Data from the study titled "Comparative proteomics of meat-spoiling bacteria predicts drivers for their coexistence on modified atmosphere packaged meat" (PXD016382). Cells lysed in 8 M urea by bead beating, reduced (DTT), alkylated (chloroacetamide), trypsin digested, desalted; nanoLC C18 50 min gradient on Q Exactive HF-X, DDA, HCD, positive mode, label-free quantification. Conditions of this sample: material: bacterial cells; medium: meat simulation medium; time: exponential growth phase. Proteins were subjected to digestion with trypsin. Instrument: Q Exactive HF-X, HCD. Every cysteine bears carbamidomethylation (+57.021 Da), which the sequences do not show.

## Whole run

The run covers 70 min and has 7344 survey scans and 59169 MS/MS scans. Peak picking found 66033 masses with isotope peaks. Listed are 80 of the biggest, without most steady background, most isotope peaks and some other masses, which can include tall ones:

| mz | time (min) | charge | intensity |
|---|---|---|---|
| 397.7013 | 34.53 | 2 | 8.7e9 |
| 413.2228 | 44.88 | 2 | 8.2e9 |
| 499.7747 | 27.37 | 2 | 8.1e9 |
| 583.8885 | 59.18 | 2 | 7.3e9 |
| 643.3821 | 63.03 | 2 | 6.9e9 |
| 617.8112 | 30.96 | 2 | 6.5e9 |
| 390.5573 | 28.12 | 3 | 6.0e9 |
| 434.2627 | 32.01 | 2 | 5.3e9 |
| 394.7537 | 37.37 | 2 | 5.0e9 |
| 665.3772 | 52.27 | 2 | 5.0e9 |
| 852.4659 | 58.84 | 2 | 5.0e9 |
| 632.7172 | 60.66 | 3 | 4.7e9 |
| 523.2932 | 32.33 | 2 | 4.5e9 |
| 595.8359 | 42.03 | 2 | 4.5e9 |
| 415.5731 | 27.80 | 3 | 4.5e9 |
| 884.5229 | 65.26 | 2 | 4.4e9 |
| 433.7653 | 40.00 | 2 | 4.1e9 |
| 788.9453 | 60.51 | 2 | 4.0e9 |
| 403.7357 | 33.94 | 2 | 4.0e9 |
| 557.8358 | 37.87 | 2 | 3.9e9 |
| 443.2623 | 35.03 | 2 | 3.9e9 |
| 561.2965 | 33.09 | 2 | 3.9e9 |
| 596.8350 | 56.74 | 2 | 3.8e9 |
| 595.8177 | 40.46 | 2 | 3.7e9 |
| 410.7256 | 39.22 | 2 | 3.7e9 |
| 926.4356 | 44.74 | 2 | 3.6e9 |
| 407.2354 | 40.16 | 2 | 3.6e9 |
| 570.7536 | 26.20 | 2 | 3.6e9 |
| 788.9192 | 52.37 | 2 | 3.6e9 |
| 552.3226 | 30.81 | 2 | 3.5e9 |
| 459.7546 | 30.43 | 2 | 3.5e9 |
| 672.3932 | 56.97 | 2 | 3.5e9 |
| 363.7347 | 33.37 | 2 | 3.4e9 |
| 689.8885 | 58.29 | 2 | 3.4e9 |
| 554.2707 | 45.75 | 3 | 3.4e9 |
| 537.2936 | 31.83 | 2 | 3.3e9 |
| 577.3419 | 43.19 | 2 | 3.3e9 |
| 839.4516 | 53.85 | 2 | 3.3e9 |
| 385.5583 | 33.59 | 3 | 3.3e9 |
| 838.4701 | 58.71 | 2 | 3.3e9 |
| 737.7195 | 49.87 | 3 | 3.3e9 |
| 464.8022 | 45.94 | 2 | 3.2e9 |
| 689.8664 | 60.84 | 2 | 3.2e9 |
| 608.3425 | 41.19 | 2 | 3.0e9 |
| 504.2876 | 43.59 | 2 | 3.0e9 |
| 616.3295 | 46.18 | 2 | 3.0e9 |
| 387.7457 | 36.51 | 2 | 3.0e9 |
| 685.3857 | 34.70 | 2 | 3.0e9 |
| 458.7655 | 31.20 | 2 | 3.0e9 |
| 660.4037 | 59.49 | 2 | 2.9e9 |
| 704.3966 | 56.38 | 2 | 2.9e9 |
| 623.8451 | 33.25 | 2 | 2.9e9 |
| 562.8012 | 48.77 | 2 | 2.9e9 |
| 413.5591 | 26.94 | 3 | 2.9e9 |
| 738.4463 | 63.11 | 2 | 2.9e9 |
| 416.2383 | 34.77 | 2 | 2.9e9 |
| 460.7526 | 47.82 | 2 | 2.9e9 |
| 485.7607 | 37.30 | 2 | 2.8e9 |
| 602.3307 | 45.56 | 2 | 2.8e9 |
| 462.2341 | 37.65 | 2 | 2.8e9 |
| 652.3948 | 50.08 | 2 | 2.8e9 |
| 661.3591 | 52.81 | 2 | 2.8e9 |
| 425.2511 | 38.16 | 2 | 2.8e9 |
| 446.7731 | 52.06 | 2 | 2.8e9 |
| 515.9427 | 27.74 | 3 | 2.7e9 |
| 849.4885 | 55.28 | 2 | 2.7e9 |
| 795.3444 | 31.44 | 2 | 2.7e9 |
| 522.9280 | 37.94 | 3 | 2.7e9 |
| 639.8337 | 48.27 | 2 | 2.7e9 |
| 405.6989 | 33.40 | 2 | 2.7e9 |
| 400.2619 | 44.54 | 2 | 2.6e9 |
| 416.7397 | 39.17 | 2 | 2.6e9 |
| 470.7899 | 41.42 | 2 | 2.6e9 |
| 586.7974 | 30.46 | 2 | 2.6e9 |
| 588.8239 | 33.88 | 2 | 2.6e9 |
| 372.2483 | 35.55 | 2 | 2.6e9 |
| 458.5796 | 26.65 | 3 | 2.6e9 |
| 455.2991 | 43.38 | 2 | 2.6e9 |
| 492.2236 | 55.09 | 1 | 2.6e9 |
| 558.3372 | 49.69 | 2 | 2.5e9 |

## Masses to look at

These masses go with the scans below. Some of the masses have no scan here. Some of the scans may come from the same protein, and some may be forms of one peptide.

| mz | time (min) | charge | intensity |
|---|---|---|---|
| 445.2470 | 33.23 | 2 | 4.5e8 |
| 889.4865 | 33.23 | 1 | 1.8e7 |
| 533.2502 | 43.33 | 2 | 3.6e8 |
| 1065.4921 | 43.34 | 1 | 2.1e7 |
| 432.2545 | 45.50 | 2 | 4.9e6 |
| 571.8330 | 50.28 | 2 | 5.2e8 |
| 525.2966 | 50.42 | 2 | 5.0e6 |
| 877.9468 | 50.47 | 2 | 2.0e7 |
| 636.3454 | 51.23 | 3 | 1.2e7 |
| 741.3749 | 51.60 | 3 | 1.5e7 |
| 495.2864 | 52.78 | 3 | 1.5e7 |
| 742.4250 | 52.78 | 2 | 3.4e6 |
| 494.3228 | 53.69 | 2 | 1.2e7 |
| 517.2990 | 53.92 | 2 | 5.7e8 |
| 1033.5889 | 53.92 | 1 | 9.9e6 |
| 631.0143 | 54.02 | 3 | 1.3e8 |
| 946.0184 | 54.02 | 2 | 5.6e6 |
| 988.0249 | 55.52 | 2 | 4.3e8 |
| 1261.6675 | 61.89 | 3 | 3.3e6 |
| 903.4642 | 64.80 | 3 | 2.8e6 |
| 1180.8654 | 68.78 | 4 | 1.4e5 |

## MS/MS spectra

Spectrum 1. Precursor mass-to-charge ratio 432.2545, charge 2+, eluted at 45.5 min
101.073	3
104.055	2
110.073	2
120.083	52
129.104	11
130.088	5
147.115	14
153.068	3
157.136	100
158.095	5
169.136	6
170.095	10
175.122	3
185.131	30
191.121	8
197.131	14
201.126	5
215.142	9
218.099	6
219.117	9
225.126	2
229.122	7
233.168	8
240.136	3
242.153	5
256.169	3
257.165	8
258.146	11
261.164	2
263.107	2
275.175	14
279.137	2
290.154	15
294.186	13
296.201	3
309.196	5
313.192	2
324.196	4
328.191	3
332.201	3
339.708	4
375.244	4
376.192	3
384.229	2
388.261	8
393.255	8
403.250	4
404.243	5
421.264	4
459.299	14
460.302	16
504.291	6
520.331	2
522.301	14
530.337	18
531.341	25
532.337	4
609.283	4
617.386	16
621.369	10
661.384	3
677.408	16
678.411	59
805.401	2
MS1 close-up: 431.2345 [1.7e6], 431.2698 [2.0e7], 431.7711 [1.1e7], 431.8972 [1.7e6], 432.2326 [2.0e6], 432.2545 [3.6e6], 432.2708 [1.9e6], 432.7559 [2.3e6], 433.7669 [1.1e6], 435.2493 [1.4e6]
Shortlist:
- ELVEVFK (very high, 99%)
Source protein: Phage major capsid protein (CNY62_02465, A0A291BVU1)
Marked peaks: 120.08 [imm. F] | 147.12 [y1] | 522.30 [y4] | 294.19 [y2] | 129.10 [y1-H2O] | 621.37 [y5] | 215.14 [a2] | 393.26 [y3] | 504.29 [y4-H2O] | 130.09 [y1-NH3] | 375.24 [y3-H2O] | 324.20 [b3-H2O] | 376.19 [internal EVF] | 328.19 [internal VEV] | 225.13 [b2-H2O]
Further peaks fit a co-eluting peptide: ALFAALQK (2+, m/z 431.27): 185.13 [b2] | 275.18 [y2] | 332.20 [b3] | 388.26 [y3] | 459.30 [y4] | 530.34 [y5] | 677.41 [y6]

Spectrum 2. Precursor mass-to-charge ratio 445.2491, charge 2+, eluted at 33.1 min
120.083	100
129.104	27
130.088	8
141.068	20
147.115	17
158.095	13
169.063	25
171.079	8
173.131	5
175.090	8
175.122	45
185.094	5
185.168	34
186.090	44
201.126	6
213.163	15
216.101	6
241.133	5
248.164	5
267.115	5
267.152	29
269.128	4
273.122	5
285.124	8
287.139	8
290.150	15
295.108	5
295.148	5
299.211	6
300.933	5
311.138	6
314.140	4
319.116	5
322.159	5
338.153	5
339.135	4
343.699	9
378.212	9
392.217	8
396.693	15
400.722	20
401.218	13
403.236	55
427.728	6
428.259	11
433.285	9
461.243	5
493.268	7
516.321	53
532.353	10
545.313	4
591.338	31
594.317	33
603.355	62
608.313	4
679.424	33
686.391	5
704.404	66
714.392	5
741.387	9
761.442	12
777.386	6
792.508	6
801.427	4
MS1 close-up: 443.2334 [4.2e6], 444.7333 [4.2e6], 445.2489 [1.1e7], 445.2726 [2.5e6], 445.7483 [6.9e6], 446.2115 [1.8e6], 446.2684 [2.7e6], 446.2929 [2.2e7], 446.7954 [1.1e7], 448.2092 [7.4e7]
Shortlist:
- ANTSILDR (very high, 99%)
Source protein: Ribosome-recycling factor (frr, A0A1D2L3J1)
Marked peaks: 704.40 [y6] | 603.36 [y5] | 403.24 [y3] | 516.32 [y4] | 175.12 [y1] | 186.09 [b2] | 169.06 [b2-NH3] | 400.72 [y7-H2O(2+)] | 290.15 [y2] | 158.10 [a2] | 401.22 [y7-NH3(2+)] | 343.70 [y6-H2O(2+)] | 287.14 [b3] | 216.10 [internal NT] | 201.13 [internal SI] | 173.13 [internal SI-CO] | 686.39 [y6-H2O] | 273.12 [y2-NH3] | 269.13 [b3-H2O] | 801.43 [y7-NH3]

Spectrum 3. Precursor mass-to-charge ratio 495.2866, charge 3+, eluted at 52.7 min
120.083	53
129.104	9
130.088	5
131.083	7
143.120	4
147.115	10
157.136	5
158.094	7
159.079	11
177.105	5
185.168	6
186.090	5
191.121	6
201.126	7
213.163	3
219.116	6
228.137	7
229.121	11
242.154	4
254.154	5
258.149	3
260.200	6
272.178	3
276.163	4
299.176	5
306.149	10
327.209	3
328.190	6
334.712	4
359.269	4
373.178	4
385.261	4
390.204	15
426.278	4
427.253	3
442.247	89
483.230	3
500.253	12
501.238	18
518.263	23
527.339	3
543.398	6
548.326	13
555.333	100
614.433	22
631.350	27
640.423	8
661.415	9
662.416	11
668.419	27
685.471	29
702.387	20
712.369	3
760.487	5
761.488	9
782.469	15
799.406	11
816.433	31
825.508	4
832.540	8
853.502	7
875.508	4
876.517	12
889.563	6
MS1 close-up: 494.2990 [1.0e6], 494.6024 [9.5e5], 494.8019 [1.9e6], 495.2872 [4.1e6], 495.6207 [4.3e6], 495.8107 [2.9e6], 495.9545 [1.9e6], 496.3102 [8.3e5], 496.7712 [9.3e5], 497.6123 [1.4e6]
Shortlist:
- RGLDILNALQNEK (very high, 99%)
Source protein: PIN/TRAM domain-containing protein (BTBSAS_270005, A0A1D2JVE8)
Marked peaks: 555.33 [b5] | 442.25 [b4] | 816.43 [y7] | 668.42 [b6] | 631.35 [y5] | 518.26 [y4] | 702.39 [y6] | 501.24 [y4-NH3] | 390.20 [y3] | 782.47 [b7] | 500.25 [y4-H2O] | 229.12 [internal LD] | 799.41 [y7-NH3] | 147.12 [y1] | 129.10 [y1-H2O] | 640.42 [a6] | 158.09 [internal NA-CO] | 228.14 [internal LN] | 853.50 [b8] | 201.13 [internal LD-CO] | 130.09 [y1-NH3] | 299.18 [internal LNA] | 186.09 [internal NA] | 334.71 [b6(2+)] | 825.51 [a8] | 373.18 [y3-NH3] | 242.15 [internal LQ] | 258.15 [y2-H2O] | 427.25 [b8(2+)] | 527.34 [a5]

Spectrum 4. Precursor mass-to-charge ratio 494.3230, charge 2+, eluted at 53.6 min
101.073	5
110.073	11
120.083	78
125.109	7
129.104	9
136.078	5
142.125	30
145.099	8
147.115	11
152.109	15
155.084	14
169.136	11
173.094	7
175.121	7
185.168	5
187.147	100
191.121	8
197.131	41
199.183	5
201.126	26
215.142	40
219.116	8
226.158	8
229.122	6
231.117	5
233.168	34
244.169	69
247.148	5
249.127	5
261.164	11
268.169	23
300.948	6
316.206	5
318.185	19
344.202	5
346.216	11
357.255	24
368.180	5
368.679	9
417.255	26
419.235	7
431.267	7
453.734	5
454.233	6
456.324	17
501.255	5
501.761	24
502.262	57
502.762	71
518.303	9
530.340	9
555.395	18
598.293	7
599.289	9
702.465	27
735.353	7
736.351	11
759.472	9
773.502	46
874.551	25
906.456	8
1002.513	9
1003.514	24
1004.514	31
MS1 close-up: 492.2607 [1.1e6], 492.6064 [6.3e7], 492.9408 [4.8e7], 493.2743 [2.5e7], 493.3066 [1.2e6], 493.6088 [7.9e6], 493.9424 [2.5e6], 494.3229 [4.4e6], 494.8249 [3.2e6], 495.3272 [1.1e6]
Shortlist:
- LTAFVVLPK (very high, 99%)
Source protein: Phage major capsid protein (CNY62_02465, A0A291BVU1)
Marked peaks: 187.15 [a2] | 120.08 [imm. F] | 244.17 [y2] | 773.50 [y7] | 197.13 [b2-H2O] | 215.14 [b2] | 702.47 [y6] | 417.26 [internal AFVV] | 874.55 [y8] | 357.26 [y3] | 268.17 [b3-H2O] | 318.19 [internal AFV] | 555.40 [y5] | 456.32 [y4] | 155.08 [internal TA-H2O] | 147.12 [y1] | 346.22 [internal FVV] | 129.10 [y1-H2O] | 145.10 [internal TA-CO] | 219.12 [internal AF] | 191.12 [internal AF-CO] | 226.16 [y2-H2O] | 419.24 [internal TAFV] | 173.09 [internal TA] | 247.15 [internal FV]

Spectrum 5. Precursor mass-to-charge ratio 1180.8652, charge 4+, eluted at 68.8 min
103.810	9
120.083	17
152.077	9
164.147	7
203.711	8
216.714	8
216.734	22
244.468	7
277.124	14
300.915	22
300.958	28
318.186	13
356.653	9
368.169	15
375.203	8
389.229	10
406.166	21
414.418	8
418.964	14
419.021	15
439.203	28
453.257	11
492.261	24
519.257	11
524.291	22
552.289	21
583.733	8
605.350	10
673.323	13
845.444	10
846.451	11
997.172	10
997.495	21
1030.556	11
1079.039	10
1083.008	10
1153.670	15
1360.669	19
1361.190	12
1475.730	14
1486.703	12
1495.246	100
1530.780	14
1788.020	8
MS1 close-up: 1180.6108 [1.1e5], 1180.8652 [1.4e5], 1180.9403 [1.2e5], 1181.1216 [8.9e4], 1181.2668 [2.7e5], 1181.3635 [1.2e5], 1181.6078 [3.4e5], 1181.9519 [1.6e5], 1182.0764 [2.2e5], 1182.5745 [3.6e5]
Shortlist: no confident match

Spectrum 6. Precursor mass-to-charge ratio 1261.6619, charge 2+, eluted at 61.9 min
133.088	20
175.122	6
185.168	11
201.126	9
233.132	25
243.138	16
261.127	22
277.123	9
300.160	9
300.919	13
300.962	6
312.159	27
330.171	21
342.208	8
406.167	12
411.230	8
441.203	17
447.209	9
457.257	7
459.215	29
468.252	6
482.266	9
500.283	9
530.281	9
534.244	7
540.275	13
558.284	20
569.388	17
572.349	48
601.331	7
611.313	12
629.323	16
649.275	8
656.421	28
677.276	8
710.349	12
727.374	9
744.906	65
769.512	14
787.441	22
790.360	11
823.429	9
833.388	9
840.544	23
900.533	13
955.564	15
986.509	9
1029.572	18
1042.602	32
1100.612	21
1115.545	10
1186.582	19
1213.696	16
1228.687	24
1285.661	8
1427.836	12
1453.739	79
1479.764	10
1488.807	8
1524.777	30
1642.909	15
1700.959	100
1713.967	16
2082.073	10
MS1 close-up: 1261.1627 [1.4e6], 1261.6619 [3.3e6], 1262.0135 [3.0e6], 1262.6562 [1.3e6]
Shortlist:
- FEEMGTIASQTLLAEISQPTQVK as its M+1 isotope (very high, 99%)
Source protein: GntR family transcriptional regulator (CNY62_00315, A0A1D2LK43)
Marked peaks: 572.35 [y5] | 787.44 [y7] | 1100.61 [y10] | 1029.57 [y9] | 1713.97 [y16] | 1213.70 [y11] | 900.53 [y8] | 1427.84 [y13] | 406.17 [b3] | 790.36 [b7-H2O] | 277.12 [b2] | 677.28 [b6-H2O]

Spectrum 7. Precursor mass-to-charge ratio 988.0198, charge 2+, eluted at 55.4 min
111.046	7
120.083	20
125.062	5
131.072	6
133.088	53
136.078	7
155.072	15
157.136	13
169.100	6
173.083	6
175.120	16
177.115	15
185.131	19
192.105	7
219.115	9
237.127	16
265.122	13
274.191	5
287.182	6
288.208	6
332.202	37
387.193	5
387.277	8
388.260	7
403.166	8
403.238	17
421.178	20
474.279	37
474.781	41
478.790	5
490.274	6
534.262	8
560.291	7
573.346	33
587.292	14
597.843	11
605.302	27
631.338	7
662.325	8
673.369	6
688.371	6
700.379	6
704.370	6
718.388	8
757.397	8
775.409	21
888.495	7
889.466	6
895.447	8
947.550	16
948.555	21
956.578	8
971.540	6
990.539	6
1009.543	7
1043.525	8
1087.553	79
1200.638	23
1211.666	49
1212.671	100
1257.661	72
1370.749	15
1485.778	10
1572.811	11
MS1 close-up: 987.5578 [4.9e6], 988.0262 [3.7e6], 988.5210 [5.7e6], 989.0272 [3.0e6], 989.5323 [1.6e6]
Shortlist:
- AIFASDLGLTPSNDGEVIR (high, 90%)
Source protein: Ribosome-recycling factor (frr, A0A1D2L3J1)
Marked peaks: 1087.55 [y10] | 1257.66 [y12] | 332.20 [b3] | 573.35 [y5] | 605.30 [b6] | 1200.64 [y11] | 775.41 [b8] | 421.18 [internal FASD] | 120.08 [imm. F] | 185.13 [b2] | 403.24 [b4] | 175.12 [y1] | 1370.75 [y13] | 587.29 [b6-H2O] | 157.14 [a2] | 1572.81 [y15] | 1485.78 [y14] | 219.12 [internal FA] | 718.39 [b7] | 387.28 [y3] | 757.40 [b8-H2O] | 888.50 [b9] | 288.21 [y2] | 490.27 [b5] | 700.38 [b7-H2O] | 688.37 [y6] | 971.54 [b10-H2O] | 387.19 [internal ASDL]

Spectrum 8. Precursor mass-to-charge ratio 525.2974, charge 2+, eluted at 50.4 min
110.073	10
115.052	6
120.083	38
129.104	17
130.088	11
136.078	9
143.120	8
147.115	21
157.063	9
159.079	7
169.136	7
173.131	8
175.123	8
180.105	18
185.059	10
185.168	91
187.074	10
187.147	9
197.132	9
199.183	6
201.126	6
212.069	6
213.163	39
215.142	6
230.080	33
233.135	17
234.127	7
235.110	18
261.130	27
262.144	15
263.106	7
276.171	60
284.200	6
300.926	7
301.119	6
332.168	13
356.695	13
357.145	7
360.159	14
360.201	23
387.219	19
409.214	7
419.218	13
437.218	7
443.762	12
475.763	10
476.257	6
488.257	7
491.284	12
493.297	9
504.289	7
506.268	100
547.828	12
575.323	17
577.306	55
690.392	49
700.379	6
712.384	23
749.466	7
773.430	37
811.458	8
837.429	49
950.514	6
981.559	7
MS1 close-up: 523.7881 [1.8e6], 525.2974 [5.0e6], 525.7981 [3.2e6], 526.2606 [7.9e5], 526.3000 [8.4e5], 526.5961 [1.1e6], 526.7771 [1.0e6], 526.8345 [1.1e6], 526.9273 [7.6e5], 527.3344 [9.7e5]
Shortlist:
- VLM(+15.99)IAPFDK (very high, 99%)
Source protein: Ribosome-recycling factor (frr, A0A1D2L3J1)
Marked peaks: 506.27 [y4] | 185.17 [a2] | 577.31 [y5] | 837.43 [y7] | 690.39 [y6] | 213.16 [b2] | 120.08 [imm. F] | 773.43 [y7-CH4SO] | 261.13 [internal LM(+15.99)] | 360.20 [b3] | 147.12 [y1] | 387.22 [y7-CH4SO(2+)] | 235.11 [internal FD-CO] | 129.10 [y1-H2O] | 233.14 [internal LM(+15.99)-CO] | 262.14 [y2] | 360.16 [internal PFD] | 332.17 [internal M(+15.99)IA] | 419.22 [y7(2+)] | 443.76 [y8-CH4SO(2+)] | 130.09 [y1-NH3] | 475.76 [y8(2+)] | 493.30 [prec-CH4SO(2+)] | 488.26 [y4-H2O] | 263.11 [internal FD] | 409.21 [y3] | 950.51 [y8]

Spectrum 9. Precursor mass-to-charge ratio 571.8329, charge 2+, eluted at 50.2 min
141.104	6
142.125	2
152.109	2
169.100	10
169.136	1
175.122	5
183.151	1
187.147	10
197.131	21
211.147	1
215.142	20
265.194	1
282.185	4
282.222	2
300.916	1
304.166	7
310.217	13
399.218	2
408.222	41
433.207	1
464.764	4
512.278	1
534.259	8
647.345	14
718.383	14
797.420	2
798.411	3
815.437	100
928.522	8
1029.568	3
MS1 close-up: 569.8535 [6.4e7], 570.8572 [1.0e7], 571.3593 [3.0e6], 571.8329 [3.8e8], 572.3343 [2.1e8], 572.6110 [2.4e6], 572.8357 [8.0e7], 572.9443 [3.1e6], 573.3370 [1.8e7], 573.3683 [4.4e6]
Shortlist:
- LTIPALTEER (very high, 99%)
Source protein: Ribosome-recycling factor (frr, A0A1D2L3J1)
Marked peaks: 815.44 [y7] | 408.22 [y7(2+)] | 197.13 [b2-H2O] | 215.14 [b2] | 718.38 [y6] | 647.35 [y5] | 310.22 [b3-H2O] | 187.15 [a2] | 169.10 [internal PA] | 928.52 [y8] | 534.26 [y4] | 304.17 [y2] | 141.10 [internal PA-CO] | 175.12 [y1] | 282.19 [internal IPA] | 464.76 [y8(2+)] | 798.41 [y7-NH3] | 1029.57 [y9] | 399.22 [y7-H2O(2+)] | 797.42 [y7-H2O] | 433.21 [y3] | 512.28 [internal PALTE] | 183.15 [internal IP-CO] | 211.15 [internal IP]

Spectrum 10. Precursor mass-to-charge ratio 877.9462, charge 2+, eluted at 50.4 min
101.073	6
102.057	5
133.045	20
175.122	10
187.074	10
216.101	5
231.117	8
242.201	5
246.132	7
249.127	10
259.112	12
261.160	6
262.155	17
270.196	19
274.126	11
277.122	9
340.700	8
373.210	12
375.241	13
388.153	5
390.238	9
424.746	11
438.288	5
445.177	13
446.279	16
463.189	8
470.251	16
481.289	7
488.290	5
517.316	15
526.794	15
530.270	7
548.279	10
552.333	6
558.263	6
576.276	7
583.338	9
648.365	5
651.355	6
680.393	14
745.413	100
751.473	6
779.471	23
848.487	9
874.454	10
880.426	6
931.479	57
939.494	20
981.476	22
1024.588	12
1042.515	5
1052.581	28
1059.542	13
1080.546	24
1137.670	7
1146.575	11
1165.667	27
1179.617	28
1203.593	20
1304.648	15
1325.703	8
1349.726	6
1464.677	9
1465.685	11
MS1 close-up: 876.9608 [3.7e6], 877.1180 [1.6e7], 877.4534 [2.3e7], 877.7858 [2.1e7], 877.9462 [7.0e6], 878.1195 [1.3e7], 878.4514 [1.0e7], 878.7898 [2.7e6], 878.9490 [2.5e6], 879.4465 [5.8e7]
Shortlist:
- EFEGIVVTNDYNLNK (very high, 99%)
Source protein: PIN/TRAM domain-containing protein (BTBSAS_270005, A0A1D2JVE8)
Marked peaks: 1179.62 [y10] | 1080.55 [y9] | 981.48 [y8] | 445.18 [b4-H2O] | 259.11 [b2-H2O] | 249.13 [a2] | 548.28 [a5] | 277.12 [b2] | 463.19 [b4] | 576.28 [b5] | 558.26 [b5-H2O] | 880.43 [y7] | 651.36 [y5] | 261.16 [y2] | 1349.73 [y12] | 388.15 [b3-H2O] | 102.06 [a1] | 488.29 [y4]
Further peaks fit a co-eluting peptide: RLPANQVCILCTGSQGEPMAALSR (3+, m/z 877.12): 175.12 [y1] | 262.16 [y2] | 270.20 [b2] | 375.24 [y3] | 438.29 [b4] | 446.28 [y4] | 517.32 [y5] | 552.33 [b5] | 680.39 [b6] | 745.41 [y7] | 874.45 [y8] | 931.48 [y9] | 939.49 [b8] | 1052.58 [b9] | 1059.54 [y10] | 1146.58 [y11] | 1165.67 [b10] | 1203.59 [y12] | 1304.65 [y13] | 1325.70 [b11] | 1464.68 [y14]

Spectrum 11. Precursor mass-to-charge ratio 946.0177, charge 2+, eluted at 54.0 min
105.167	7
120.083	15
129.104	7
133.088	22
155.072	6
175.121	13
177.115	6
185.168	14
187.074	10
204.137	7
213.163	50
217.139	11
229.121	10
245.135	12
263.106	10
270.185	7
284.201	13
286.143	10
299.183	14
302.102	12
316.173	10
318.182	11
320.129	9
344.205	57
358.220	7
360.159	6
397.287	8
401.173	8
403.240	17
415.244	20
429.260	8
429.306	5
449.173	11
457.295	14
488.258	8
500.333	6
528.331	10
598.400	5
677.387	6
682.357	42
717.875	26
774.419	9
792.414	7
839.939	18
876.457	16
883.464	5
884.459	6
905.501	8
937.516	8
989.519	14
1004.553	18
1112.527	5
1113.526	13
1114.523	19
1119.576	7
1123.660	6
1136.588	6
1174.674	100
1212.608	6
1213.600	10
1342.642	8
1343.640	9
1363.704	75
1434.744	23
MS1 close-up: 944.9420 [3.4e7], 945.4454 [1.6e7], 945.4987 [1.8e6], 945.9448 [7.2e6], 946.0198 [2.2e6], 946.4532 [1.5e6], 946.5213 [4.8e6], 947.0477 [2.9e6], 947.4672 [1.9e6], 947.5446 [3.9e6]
Shortlist:
- VLMIAPFDKGTLSDVER (very high, 99%)
Source protein: Ribosome-recycling factor (frr, A0A1D2L3J1)
Marked peaks: 1363.70 [y12] | 344.21 [b3] | 213.16 [b2] | 682.36 [y12(2+)] | 717.88 [y13(2+)] | 1434.74 [y13] | 1004.55 [y9] | 839.94 [y15(2+)] | 403.24 [y3] | 876.46 [y8] | 120.08 [imm. F] | 185.17 [a2] | 457.30 [b4] | 175.12 [y1] | 245.14 [internal LM] | 217.14 [internal LM-CO] | 263.11 [internal FD] | 229.12 [internal VE] | 316.17 [internal MIA] | 528.33 [b5] | 774.42 [y14(2+)] | 429.26 [internal LMIA] | 488.26 [internal PFDK] | 358.22 [internal LMI] | 1119.58 [y10] | 500.33 [a5] | 360.16 [internal PFD]

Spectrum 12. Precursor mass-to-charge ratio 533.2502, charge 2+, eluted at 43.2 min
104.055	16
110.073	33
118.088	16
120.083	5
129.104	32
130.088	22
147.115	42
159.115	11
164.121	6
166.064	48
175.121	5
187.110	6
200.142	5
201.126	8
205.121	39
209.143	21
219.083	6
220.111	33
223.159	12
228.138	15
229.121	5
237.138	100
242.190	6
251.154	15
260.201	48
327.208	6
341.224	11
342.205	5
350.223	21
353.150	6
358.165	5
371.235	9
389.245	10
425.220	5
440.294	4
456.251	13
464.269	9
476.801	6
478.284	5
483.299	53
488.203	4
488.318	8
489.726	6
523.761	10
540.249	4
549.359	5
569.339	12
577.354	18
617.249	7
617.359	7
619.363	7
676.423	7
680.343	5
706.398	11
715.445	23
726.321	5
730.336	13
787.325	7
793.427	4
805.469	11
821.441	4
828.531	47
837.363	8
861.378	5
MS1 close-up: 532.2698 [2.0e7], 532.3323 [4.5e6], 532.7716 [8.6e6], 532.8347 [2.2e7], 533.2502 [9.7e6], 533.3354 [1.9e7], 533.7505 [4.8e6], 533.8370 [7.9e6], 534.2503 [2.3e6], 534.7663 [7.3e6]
Shortlist:
- DKEDEIMSV (high, 90%)
Source protein: Ribosome-recycling factor (frr, A0A1D2L3J1)
Marked peaks: 205.12 [y2] | 118.09 [y1] | 104.06 [imm. M] | 730.34 [b6] | 617.25 [b5] | 187.11 [y2-H2O] | 861.38 [b7] | 488.20 [b4]

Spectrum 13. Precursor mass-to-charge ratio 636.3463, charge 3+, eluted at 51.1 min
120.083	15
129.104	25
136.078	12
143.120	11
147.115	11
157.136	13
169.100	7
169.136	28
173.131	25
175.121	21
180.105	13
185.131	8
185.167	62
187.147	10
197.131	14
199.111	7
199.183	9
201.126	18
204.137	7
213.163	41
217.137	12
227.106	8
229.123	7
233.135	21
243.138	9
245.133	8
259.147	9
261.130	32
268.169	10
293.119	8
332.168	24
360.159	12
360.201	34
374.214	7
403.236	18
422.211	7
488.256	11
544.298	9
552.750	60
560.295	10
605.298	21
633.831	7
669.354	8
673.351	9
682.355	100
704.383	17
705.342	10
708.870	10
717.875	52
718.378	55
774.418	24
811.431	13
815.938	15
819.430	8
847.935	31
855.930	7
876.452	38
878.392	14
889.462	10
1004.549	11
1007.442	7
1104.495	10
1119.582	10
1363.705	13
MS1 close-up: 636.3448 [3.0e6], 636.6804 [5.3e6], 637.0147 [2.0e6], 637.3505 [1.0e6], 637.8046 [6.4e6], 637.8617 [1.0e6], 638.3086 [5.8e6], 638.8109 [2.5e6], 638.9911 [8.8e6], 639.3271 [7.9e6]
Compared with scan 11, the neutral mass is about 16.00 Da heavier. Shared peaks include that scan's y3, y8, y9, y10, y12, y12(2+), y13(2+) and y14(2+). Shifted by that mass, divided by the ion's charge: scan 11's b3 to 360.20, y15(2+) to 847.94.
Shortlist:
- VLM(+15.99)IAPFDKGTLSDVER (very high, 99%)
Source protein: Ribosome-recycling factor (frr, A0A1D2L3J1)
Marked peaks: 682.36 [y12(2+)] | 185.17 [a2] | 718.38 [y6] | 717.88 [y13(2+)] | 213.16 [b2] | 876.45 [y8] | 360.20 [b3] | 261.13 [internal LM(+15.99)] | 847.94 [y15(2+)] | 173.13 [internal LS-CO] | 774.42 [y14(2+)] | 332.17 [internal M(+15.99)IA] | 605.30 [y5] | 233.14 [internal LM(+15.99)-CO] | 175.12 [y1] | 201.13 [internal LS] | 403.24 [y3] | 815.94 [y15-CH4SO(2+)] | 120.08 [imm. F] | 157.14 [internal IA-CO] | 1363.71 [y12] | 360.16 [internal PFD] | 217.14 [internal PF-CO] | 488.26 [internal PFDK] | 1004.55 [y9] | 560.30 [y10(2+)] | 708.87 [y13-H2O(2+)] | 1119.58 [y10] | 673.35 [y12-H2O(2+)] | 185.13 [internal IA] | 819.43 [y7] | 245.13 [internal PF] | 633.83 [y11(2+)] | 229.12 [internal VE] | 374.21 [internal LM(+15.99)I] | 169.10 [internal AP]

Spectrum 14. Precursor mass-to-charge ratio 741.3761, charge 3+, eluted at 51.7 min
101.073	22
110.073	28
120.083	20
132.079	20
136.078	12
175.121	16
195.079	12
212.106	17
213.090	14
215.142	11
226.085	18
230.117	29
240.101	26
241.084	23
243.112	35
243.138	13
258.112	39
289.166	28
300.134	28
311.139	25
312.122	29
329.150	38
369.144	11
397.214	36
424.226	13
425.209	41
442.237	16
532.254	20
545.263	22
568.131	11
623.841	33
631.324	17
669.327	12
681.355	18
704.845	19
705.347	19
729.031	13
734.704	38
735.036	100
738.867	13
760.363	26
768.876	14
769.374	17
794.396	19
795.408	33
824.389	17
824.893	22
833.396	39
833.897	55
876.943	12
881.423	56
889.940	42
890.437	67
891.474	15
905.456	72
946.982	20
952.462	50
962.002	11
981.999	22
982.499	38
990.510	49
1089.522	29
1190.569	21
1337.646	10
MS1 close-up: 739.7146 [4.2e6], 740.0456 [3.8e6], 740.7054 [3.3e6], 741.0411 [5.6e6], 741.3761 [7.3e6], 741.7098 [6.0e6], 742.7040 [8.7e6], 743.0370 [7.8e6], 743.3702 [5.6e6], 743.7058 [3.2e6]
Shortlist:
- NQGIGYLDDGTMIVVEEGRR (high, 90%)
Source protein: PIN/TRAM domain-containing protein (BTBSAS_270005, A0A1D2JVE8)
Marked peaks: 905.46 [y16(2+)] | 990.51 [y18(2+)] | 982.50 [y18-NH3(2+) isotope] | 243.11 [b2] | 623.84 [y11(2+)] | 795.41 [y14(2+)] | 300.13 [b3] | 982.00 [y18-NH3(2+)] | 101.07 [imm. Q] | 681.36 [y12(2+)] | 226.09 [b2-NH3] | 175.12 [y1] | 738.87 [y13(2+)] | 876.94 [y15(2+)] | 136.08 [imm. Y] | 962.00 [y17(2+)]

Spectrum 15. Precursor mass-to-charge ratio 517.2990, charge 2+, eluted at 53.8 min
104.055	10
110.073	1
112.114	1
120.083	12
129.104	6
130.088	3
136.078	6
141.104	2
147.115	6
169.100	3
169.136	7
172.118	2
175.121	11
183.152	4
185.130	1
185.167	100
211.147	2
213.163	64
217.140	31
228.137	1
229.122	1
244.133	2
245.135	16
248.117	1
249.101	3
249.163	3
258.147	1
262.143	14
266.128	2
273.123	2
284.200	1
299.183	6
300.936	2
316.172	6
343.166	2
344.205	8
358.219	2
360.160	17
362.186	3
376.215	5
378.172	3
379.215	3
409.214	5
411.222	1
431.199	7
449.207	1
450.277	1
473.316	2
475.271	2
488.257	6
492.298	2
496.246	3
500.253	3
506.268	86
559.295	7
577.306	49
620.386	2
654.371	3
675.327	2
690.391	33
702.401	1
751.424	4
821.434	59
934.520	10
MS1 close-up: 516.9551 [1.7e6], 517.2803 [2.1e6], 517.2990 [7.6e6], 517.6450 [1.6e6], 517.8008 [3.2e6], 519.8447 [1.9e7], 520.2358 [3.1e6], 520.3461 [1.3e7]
Compared with scan 8, the neutral mass is about 16.00 Da lighter. Recurring here: scan 8's b2, y1, y2, y3, y4, y5 and y6. Moved by the same mass, divided by the ion's charge: that scan's b3 to 344.21, y7 to 821.43, y7(2+) to 411.22, y8 to 934.52.
Shortlist:
- VLMIAPFDK (very high, 99%)
Source protein: Ribosome-recycling factor (frr, A0A1D2L3J1)
Marked peaks: 185.17 [a2] | 506.27 [y4] | 213.16 [b2] | 821.43 [y7] | 577.31 [y5] | 690.39 [y6] | 217.14 [internal LM-CO] | 360.16 [internal PFD] | 245.14 [internal LM] | 262.14 [y2] | 120.08 [imm. F] | 104.06 [imm. M] | 934.52 [y8] | 344.21 [b3] | 431.20 [internal APFD] | 559.30 [y5-H2O] | 129.10 [y1-H2O] | 147.12 [y1] | 488.26 [y4-H2O] | 316.17 [internal MIA] | 409.21 [y3] | 130.09 [y1-NH3] | 169.10 [internal AP] | 358.22 [internal LMI] | 244.13 [y2-H2O] | 141.10 [internal AP-CO] | 411.22 [y7(2+)] | 185.13 [internal IA]

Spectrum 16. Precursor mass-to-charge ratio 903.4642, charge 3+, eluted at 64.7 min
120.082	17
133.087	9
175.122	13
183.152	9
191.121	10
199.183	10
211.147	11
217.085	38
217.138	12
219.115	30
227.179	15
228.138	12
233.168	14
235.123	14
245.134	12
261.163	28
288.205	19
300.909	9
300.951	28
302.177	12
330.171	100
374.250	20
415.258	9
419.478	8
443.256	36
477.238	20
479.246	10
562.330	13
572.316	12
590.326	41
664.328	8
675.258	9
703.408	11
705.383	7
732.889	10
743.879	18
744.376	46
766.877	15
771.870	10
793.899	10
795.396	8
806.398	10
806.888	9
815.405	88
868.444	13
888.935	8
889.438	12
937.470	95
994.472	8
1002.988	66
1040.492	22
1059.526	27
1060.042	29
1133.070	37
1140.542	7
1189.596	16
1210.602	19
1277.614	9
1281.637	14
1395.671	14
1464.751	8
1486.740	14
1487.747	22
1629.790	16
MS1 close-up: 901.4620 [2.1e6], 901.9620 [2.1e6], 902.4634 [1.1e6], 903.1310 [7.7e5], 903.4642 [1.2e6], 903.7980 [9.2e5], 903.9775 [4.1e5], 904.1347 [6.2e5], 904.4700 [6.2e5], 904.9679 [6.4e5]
Shortlist:
- TDILFIMPFPHNAGLGDYTQGMLR as its M+1 isotope (very high, 99%)
Source protein: GntR family transcriptional regulator (CNY62_00315, A0A1D2LK43)
Marked peaks: 330.17 [b3] | 937.47 [y17(2+)] | 815.41 [y15(2+)] | 1002.99 [y18(2+)] | 590.33 [b5] | 217.09 [b2] | 1133.07 [y20(2+)] | 443.26 [b4] | 261.16 [internal LF] | 1059.53 [y19(2+)] | 1040.49 [y9] | 374.25 [internal ILF] | 288.21 [y2] | 1210.60 [y11] | 120.08 [imm. F] | 1629.79 [y15] | 1189.60 [y21(2+)] | 766.88 [y14(2+)] | 227.18 [internal IL] | 233.17 [internal LF-CO] | 235.12 [internal PH] | 1395.67 [y13] | 1281.64 [y12] | 562.33 [a5] | 868.44 [y7] | 175.12 [y1] | 302.18 [a3] | 889.44 [y16(2+) isotope] | 228.14 [internal GLG] | 217.14 [internal IM-CO] | 245.13 [internal IM] | 572.32 [b5-H2O] | 703.41 [b6] | 806.40 [y15-H2O(2+)] | 479.25 [internal PFPH] | 199.18 [internal IL-CO] | 415.26 [a4] | 806.89 [y15-NH3(2+)] | 888.94 [y16(2+)] | 994.47 [y18-NH3(2+)] | 664.33 [internal PFPHNA] | 705.38 [y6]

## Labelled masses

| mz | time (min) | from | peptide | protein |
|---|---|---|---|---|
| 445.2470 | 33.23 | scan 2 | ANTSILDR | frr |
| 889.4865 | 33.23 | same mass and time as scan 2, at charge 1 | ANTSILDR | frr |
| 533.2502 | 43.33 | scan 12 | DKEDEIMSV | frr |
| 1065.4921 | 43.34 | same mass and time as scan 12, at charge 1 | DKEDEIMSV | frr |
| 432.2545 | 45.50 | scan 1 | ELVEVFK | Phage major capsid protein (A0A291BVU1) |
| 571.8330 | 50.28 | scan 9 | LTIPALTEER | frr |
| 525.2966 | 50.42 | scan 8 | VLM(+15.99)IAPFDK | frr |
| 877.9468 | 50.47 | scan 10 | EFEGIVVTNDYNLNK | PIN/TRAM domain-containing protein (A0A1D2JVE8) |
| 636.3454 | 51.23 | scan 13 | VLM(+15.99)IAPFDKGTLSDVER | frr |
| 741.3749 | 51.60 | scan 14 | NQGIGYLDDGTMIVVEEGRR | PIN/TRAM domain-containing protein (A0A1D2JVE8) |
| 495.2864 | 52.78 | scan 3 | RGLDILNALQNEK | PIN/TRAM domain-containing protein (A0A1D2JVE8) |
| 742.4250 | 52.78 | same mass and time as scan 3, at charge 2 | RGLDILNALQNEK | PIN/TRAM domain-containing protein (A0A1D2JVE8) |
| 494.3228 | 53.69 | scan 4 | LTAFVVLPK | Phage major capsid protein (A0A291BVU1) |
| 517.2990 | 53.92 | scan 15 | VLMIAPFDK | frr |
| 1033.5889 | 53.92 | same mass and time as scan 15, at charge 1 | VLMIAPFDK | frr |
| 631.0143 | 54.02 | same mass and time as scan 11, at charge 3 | VLMIAPFDKGTLSDVER | frr |
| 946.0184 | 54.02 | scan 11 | VLMIAPFDKGTLSDVER | frr |
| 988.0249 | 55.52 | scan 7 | AIFASDLGLTPSNDGEVIR | frr |
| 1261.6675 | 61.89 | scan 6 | FEEMGTIASQTLLAEISQPTQVK as its M+1 isotope | GntR family transcriptional regulator (A0A1D2LK43) |
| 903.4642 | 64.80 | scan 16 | TDILFIMPFPHNAGLGDYTQGMLR as its M+1 isotope | GntR family transcriptional regulator (A0A1D2LK43) |
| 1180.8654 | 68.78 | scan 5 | unknown | - |

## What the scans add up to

- Scans 1 and 4: 2 peptides of Phage major capsid protein (CNY62_02465, A0A291BVU1). These scans cover residues 163-171 and 248-254 of its 380 residues.
- Scans 2, 7, 8, 9, 11, 12, 13 and 15: 6 peptides of Ribosome-recycling factor (frr, A0A1D2L3J1). These scans cover residues 32-39, 64-109 and 177-185 of its 185 residues.
- Scans 3, 10 and 14: 3 peptides of PIN/TRAM domain-containing protein (BTBSAS_270005, A0A1D2JVE8). These scans cover residues 219-231, 258-272 and 313-332 of its 360 residues.
- Scans 6 and 16: 2 peptides of GntR family transcriptional regulator (CNY62_00315, A0A1D2LK43). These scans cover residues 83-106 and 314-336 of its 357 residues.